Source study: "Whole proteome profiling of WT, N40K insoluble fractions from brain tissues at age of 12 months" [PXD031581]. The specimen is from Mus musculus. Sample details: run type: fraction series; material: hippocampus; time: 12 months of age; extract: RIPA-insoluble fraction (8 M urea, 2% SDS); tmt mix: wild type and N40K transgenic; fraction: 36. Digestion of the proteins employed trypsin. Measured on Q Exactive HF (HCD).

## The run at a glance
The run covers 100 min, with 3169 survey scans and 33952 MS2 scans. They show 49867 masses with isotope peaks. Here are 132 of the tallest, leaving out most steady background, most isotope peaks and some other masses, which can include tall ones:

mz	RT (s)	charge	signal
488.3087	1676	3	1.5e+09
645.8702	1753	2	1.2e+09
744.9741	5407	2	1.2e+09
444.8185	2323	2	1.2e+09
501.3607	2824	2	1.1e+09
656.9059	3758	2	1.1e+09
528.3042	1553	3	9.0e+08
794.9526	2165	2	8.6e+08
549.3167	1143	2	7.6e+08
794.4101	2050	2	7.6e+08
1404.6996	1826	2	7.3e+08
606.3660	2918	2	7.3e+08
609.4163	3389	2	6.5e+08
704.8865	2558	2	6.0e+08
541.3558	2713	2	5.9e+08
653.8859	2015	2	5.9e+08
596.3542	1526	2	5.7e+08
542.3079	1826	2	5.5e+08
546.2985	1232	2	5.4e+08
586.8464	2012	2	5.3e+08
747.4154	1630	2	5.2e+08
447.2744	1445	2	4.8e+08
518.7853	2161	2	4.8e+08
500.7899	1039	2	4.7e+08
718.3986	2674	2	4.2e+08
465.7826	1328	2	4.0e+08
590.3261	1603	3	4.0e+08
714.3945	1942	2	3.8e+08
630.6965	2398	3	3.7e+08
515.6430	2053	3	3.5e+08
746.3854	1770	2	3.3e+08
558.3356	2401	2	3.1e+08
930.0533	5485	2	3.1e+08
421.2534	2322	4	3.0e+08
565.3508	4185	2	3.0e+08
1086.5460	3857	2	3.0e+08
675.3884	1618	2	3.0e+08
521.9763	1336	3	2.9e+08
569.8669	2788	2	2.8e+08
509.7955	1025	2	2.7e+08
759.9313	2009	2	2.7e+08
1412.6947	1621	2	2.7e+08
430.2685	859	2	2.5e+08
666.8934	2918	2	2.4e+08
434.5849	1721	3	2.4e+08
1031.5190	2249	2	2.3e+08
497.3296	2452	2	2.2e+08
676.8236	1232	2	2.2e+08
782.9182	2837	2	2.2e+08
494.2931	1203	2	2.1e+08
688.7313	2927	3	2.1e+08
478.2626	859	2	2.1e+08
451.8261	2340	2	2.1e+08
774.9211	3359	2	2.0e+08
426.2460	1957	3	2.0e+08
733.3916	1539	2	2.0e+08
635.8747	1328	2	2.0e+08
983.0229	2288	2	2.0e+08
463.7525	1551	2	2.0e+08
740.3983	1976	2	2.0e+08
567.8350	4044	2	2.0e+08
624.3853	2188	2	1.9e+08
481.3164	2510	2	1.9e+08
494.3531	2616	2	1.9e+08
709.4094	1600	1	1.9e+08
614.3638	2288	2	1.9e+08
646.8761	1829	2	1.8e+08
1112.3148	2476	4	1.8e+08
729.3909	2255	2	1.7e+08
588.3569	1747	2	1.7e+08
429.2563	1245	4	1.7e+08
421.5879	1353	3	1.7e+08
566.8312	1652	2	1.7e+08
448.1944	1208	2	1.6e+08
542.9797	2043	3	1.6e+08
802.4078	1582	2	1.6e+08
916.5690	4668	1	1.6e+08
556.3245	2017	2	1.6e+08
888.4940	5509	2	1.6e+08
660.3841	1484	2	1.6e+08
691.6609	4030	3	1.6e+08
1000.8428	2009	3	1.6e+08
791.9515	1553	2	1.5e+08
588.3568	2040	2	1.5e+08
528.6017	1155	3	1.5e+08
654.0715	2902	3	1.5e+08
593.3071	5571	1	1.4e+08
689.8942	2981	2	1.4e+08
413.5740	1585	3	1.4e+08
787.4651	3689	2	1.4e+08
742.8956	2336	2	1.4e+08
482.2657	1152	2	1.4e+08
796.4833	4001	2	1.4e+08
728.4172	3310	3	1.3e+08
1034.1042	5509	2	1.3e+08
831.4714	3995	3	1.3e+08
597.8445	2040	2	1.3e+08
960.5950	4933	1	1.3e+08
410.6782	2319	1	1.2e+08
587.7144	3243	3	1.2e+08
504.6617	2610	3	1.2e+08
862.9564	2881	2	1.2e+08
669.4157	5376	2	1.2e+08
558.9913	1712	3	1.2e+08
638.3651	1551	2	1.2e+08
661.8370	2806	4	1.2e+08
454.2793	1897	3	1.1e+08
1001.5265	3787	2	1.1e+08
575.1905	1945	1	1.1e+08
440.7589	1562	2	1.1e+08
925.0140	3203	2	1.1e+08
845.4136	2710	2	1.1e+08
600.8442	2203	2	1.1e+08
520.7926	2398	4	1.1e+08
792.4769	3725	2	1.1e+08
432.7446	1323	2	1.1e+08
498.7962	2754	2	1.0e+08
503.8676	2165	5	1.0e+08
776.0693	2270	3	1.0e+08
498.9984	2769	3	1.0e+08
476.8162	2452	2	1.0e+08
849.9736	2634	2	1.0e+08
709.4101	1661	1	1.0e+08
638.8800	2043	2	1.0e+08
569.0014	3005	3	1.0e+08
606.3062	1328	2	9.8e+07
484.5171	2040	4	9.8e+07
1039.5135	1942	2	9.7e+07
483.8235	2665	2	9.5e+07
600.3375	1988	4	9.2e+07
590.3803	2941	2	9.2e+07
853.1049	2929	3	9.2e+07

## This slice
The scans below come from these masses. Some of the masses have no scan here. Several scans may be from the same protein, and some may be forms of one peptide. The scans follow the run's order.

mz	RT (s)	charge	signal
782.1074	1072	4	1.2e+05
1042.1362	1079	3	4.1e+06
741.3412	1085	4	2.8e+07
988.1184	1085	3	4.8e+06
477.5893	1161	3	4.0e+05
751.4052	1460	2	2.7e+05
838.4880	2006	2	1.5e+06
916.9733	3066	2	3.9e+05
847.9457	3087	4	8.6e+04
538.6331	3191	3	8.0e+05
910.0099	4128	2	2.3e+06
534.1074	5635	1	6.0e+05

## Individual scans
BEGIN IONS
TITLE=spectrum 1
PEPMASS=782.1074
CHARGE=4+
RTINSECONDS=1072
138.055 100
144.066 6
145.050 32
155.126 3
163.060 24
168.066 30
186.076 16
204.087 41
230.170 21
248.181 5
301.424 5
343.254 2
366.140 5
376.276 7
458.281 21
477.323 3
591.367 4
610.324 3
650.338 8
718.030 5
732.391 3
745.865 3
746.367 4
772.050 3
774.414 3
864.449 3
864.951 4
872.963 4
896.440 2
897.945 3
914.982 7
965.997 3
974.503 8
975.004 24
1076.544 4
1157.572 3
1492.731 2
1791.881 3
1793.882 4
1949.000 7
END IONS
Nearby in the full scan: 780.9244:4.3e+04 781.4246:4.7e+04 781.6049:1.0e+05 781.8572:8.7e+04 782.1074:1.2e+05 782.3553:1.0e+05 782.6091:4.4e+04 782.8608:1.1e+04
Peaks accounted for:
376.28  y1
477.32  y2
591.37  y3
343.25  b1
458.28  b2
774.41  b4
138.06  HexNAc fragment oxonium
144.07  HexNAc fragment oxonium
168.07  HexNAc-2H2O oxonium
186.08  HexNAc-H2O oxonium
204.09  HexNAc oxonium
366.14  HexHexNAc oxonium
872.96  Y0^2
974.50  Y1^2
230.17  tag ion
975.00  Y1^2+i
Putative peptide: [TMT6plex]-LDC[Carbamidomethyl]RHEN[Glycan:HexNAc2Hex6]NTK[TMT6plex] isolated at M+2 [90%]

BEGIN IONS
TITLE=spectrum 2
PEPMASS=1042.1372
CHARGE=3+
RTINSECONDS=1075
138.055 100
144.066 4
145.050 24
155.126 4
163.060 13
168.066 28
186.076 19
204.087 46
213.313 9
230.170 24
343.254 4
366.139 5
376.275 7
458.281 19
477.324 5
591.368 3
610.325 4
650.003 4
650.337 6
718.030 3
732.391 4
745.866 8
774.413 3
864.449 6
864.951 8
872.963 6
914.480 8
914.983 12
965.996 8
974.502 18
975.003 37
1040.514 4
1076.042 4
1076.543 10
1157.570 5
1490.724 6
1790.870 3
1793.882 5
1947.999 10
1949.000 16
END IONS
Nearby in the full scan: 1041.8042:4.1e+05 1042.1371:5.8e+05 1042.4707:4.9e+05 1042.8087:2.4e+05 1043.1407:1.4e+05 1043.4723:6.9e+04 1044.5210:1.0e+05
Peaks accounted for:
376.28  y1
477.32  y2
591.37  y3
343.25  b1
458.28  b2
774.41  b4
1040.51  b6
138.06  HexNAc fragment oxonium
144.07  HexNAc fragment oxonium
168.07  HexNAc-2H2O oxonium
186.08  HexNAc-H2O oxonium
204.09  HexNAc oxonium
366.14  HexHexNAc oxonium
650.00  Y1^3
872.96  Y0^2
974.50  Y1^2
1076.04  Y2^2
1948.00  Y1
230.17  tag ion
650.34  Y1^3+i
975.00  Y1^2+i
1076.54  Y2^2+i
1949.00  Y1+i
Putative peptide: [TMT6plex]-LDC[Carbamidomethyl]RHEN[Glycan:HexNAc2Hex6]NTK[TMT6plex] isolated at M+1 [90%]

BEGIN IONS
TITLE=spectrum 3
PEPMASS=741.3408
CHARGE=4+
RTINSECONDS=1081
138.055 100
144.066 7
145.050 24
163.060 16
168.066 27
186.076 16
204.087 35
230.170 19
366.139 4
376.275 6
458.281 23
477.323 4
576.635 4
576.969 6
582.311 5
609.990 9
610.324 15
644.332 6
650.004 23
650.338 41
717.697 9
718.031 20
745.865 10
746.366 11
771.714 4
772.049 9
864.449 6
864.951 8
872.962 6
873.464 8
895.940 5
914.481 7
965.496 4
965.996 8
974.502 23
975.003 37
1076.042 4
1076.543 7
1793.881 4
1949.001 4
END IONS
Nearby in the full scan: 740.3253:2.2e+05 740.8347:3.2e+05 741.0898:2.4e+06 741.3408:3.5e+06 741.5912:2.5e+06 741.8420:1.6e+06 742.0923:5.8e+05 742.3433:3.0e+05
Peaks accounted for:
376.28  y1
477.32  y2
644.33  y8^2
458.28  b2
138.06  HexNAc fragment oxonium
144.07  HexNAc fragment oxonium
168.07  HexNAc-2H2O oxonium
186.08  HexNAc-H2O oxonium
204.09  HexNAc oxonium
366.14  HexHexNAc oxonium
582.31  Y0^3
650.00  Y1^3
717.70  Y2^3
771.71  Y3^3
872.96  Y0^2
974.50  Y1^2
1076.04  Y2^2
230.17  tag ion
650.34  Y1^3+i
718.03  Y2^3+i
772.05  Y3^3+i
873.46  Y0^2+i
975.00  Y1^2+i
1076.54  Y2^2+i
Putative peptide: [TMT6plex]-LDC[Carbamidomethyl]RHEN[Glycan:HexNAc2Hex5]NTK[TMT6plex] isolated at M+1 [90%]

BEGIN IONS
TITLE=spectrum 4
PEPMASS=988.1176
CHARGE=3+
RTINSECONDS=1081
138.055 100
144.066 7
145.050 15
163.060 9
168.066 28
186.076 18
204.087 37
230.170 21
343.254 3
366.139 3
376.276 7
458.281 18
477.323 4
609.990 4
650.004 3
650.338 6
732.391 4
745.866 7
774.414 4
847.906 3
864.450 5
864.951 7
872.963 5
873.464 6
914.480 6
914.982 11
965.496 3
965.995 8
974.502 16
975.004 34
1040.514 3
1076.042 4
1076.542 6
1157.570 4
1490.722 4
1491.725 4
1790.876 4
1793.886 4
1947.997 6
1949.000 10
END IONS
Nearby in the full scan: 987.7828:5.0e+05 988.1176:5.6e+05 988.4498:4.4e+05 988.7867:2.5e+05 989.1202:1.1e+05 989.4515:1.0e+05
Peaks accounted for:
376.28  y1
477.32  y2
343.25  b1
458.28  b2
774.41  b4
1040.51  b6
138.06  HexNAc fragment oxonium
144.07  HexNAc fragment oxonium
168.07  HexNAc-2H2O oxonium
186.08  HexNAc-H2O oxonium
204.09  HexNAc oxonium
366.14  HexHexNAc oxonium
650.00  Y1^3
872.96  Y0^2
974.50  Y1^2
1076.04  Y2^2
1948.00  Y1
230.17  tag ion
650.34  Y1^3+i
873.46  Y0^2+i
975.00  Y1^2+i
1076.54  Y2^2+i
1949.00  Y1+i
Putative peptide: [TMT6plex]-LDC[Carbamidomethyl]RHEN[Glycan:HexNAc2Hex5]NTK[TMT6plex] isolated at M+1 [90%]

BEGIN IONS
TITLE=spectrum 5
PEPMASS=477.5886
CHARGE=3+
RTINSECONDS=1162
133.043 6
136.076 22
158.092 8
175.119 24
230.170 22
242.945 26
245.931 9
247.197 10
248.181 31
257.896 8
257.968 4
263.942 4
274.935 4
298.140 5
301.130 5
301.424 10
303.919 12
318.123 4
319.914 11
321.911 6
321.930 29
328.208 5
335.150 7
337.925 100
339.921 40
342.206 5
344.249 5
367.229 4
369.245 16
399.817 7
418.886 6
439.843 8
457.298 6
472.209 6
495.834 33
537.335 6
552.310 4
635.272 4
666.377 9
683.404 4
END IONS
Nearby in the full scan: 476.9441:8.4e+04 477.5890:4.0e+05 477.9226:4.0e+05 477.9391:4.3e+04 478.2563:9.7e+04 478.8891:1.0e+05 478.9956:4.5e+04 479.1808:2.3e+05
Peaks accounted for:
175.12  y1
335.15  y2
472.21  y3
635.27  y4
683.40  b4
342.21  b4^2
158.09  y1-NH3
318.12  y2-NH3
537.34  b3-NH3
666.38  b4-NH3
133.04  imm. C(cam)
136.08  imm. Y
230.17  tag ion
Putative peptide: [TMT6plex]-RPAEIYHC[Carbamidomethyl]R [99%]

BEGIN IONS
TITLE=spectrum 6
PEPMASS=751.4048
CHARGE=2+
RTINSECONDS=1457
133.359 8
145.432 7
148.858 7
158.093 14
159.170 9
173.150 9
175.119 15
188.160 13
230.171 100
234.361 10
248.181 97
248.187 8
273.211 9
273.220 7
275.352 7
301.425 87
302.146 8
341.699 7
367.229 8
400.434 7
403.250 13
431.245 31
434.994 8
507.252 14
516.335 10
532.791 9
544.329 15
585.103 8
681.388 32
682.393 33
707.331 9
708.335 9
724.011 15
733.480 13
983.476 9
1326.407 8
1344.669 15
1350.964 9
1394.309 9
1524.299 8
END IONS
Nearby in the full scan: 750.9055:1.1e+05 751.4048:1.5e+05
Peaks accounted for:
175.12  y1
507.25  y5
707.33  y7
431.25  b2
544.33  b3
681.39  b4
158.09  y1-NH3
302.15  y3-NH3
403.25  a2
516.34  a3
230.17  tag ion
682.39  b4+i
708.34  y7+i
Putative peptide: [TMT6plex]-SNLHIAESTSGR isolated at M+1 [99%]

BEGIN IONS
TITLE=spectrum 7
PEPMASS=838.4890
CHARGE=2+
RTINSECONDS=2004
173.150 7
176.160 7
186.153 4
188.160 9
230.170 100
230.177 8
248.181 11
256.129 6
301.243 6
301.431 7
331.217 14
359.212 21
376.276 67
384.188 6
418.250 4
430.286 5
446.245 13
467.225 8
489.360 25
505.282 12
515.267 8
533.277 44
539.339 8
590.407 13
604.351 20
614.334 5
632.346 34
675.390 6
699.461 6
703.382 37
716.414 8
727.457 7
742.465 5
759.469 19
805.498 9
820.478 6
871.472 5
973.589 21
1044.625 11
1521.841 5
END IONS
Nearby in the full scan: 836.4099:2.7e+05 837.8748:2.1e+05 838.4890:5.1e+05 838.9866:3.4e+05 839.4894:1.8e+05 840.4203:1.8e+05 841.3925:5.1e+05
Peaks accounted for:
376.28  y1
489.36  y2
590.41  y3
805.50  y5
973.59  y7
1044.63  y8
359.21  b1
446.25  b2
533.28  b3
632.35  b4
703.38  b5
871.47  b7
515.27  b3-H2O
614.33  b4-H2O
331.22  a1
418.25  a2
505.28  a3
604.35  a4
675.39  a5
256.13  internal PAS
384.19  internal PASQ
230.17  tag ion
Putative peptide: [TMT6plex]-ESSVAPASQTIK[TMT6plex] [99%]

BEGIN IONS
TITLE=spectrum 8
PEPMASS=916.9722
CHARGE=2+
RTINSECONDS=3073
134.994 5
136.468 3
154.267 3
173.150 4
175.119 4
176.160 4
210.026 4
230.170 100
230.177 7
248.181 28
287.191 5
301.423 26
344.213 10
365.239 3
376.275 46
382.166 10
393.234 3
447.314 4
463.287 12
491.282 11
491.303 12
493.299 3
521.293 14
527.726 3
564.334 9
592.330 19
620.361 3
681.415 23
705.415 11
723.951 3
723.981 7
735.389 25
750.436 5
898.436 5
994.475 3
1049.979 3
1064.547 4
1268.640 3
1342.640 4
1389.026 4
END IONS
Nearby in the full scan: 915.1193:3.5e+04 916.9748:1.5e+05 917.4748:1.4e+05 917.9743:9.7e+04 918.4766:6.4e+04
Peaks accounted for:
376.28  y1
491.30  y2
898.44  y5
287.19  b1
344.21  b2
491.28  b3
592.33  b4
705.42  b5
1064.55  b8
1342.64  b10
463.29  a3
564.33  a4
230.17  tag ion
Putative peptide: [TMT6plex]-GGFTLTEEYDDK[TMT6plex] [99%]

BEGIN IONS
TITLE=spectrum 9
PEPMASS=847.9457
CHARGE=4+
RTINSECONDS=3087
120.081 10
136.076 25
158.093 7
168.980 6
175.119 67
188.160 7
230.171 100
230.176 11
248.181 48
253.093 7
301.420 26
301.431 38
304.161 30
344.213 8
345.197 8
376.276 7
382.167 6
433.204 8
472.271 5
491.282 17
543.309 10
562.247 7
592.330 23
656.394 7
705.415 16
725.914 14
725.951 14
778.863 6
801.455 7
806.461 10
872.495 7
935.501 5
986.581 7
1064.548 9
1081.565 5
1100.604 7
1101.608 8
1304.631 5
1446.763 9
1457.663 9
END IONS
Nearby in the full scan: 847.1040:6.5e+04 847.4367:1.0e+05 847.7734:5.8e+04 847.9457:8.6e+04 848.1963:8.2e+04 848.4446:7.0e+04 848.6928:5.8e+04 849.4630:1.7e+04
Compared with scan 8, the neutral mass is about 1555.82 Da heavier. Shared peaks include that scan's b2, b3, b4, b5 and b8.
Peaks accounted for:
175.12  y1
304.16  y2
433.20  y3
562.25  y4
1446.76  y10
1081.57  y14^2
344.21  b2
491.28  b3
592.33  b4
705.42  b5
806.46  b6
935.50  b7
1064.55  b8
1457.66  b11
158.09  y1-NH3
120.08  imm. F
136.08  imm. Y
230.17  tag ion
Putative peptide: [TMT6plex]-GGFTLTEEYDDK[TMT6plex]QPLTSK[TMT6plex]EEEER [90%]

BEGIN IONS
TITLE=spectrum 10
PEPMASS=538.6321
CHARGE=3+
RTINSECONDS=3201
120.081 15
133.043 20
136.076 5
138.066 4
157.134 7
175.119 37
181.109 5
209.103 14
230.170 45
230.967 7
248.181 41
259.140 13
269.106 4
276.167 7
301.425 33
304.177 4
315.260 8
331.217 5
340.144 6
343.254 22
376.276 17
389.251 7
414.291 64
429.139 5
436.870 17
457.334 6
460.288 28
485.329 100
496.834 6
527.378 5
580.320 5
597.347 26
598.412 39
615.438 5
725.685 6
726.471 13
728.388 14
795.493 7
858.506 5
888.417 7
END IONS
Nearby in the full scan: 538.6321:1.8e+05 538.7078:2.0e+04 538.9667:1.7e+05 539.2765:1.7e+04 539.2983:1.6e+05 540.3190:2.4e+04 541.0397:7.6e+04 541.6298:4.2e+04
Peaks accounted for:
175.12  y1
276.17  y2
389.25  y3
460.29  y4
597.35  y5
728.39  y6
888.42  y7
343.25  b1
414.29  b2
485.33  b3
598.41  b4
726.47  b5
259.14  y2-NH3
580.32  y5-NH3
315.26  a1
457.33  a3
181.11  internal HA-CO
209.10  internal HA
269.11  internal MH
340.14  internal MHA
429.14  internal C[Carbamidomethyl]MH
133.04  imm. C(cam)
230.17  tag ion
Putative peptide: [TMT6plex]-IAALQC[Carbamidomethyl]MHALTR [99%]

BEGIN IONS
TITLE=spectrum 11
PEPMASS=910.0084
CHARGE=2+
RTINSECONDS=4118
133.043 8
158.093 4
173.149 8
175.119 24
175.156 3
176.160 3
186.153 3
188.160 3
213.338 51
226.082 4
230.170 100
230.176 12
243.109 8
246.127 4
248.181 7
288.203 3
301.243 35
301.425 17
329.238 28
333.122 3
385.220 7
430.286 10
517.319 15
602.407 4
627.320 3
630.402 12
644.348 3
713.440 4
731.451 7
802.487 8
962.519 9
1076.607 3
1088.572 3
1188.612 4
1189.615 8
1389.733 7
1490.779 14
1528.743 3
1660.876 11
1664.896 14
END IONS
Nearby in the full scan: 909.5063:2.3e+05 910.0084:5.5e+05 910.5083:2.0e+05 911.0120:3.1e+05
Peaks accounted for:
175.12  y1
288.20  y2
644.35  y5
1188.61  y10
329.24  b1
430.29  b2
517.32  b3
630.40  b4
731.45  b5
802.49  b6
962.52  b7
158.09  y1-NH3
385.22  y3-NH3
627.32  y5-NH3
713.44  b5-H2O
301.24  a1
602.41  a4
333.12  internal TAC[Carbamidomethyl]
133.04  imm. C(cam)
230.17  tag ion
1189.62  y10+i
Putative peptide: [TMT6plex]-VTSLTAC[Carbamidomethyl]LVNQNLR isolated at M+1 [60%] or something else [40%]

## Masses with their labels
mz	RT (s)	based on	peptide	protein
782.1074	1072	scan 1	[TMT6plex]-LDC[Carbamidomethyl]RHEN[Glycan:HexNAc2Hex6]NTK[TMT6plex] isolated at M+2	Thy1
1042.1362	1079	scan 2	[TMT6plex]-LDC[Carbamidomethyl]RHEN[Glycan:HexNAc2Hex6]NTK[TMT6plex] isolated at M+1	Thy1
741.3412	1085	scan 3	[TMT6plex]-LDC[Carbamidomethyl]RHEN[Glycan:HexNAc2Hex5]NTK[TMT6plex] isolated at M+1	Thy1
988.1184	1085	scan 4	[TMT6plex]-LDC[Carbamidomethyl]RHEN[Glycan:HexNAc2Hex5]NTK[TMT6plex] isolated at M+1	Thy1
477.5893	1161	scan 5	[TMT6plex]-RPAEIYHC[Carbamidomethyl]R	Mrpl22
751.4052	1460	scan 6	[TMT6plex]-SNLHIAESTSGR isolated at M+1	Mrpl22
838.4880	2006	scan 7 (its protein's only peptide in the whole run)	[TMT6plex]-ESSVAPASQTIK[TMT6plex]	Sike1 (rests on one peptide)
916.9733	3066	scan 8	[TMT6plex]-GGFTLTEEYDDK[TMT6plex]	Slc8a1
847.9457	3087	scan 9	[TMT6plex]-GGFTLTEEYDDK[TMT6plex]QPLTSK[TMT6plex]EEEER	Slc8a1
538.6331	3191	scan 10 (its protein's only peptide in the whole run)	[TMT6plex]-IAALQC[Carbamidomethyl]MHALTR	Mms19 (rests on one peptide)
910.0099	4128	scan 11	[TMT6plex]-VTSLTAC[Carbamidomethyl]LVNQNLR isolated at M+1 (uncertain)	Thy1, if the peptide is right
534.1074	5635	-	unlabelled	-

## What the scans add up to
- Scans 5 and 6: 2 peptides of Large ribosomal subunit protein uL22m (Mrpl22, Q8BU88). These scans cover residues 63-71 and 132-143 of its 206 residues.
- Scans 8 and 9: 2 peptides of J domain-containing protein (Slc8a1, Q8BXB3). These scans cover residues 528-550 of its 706 residues.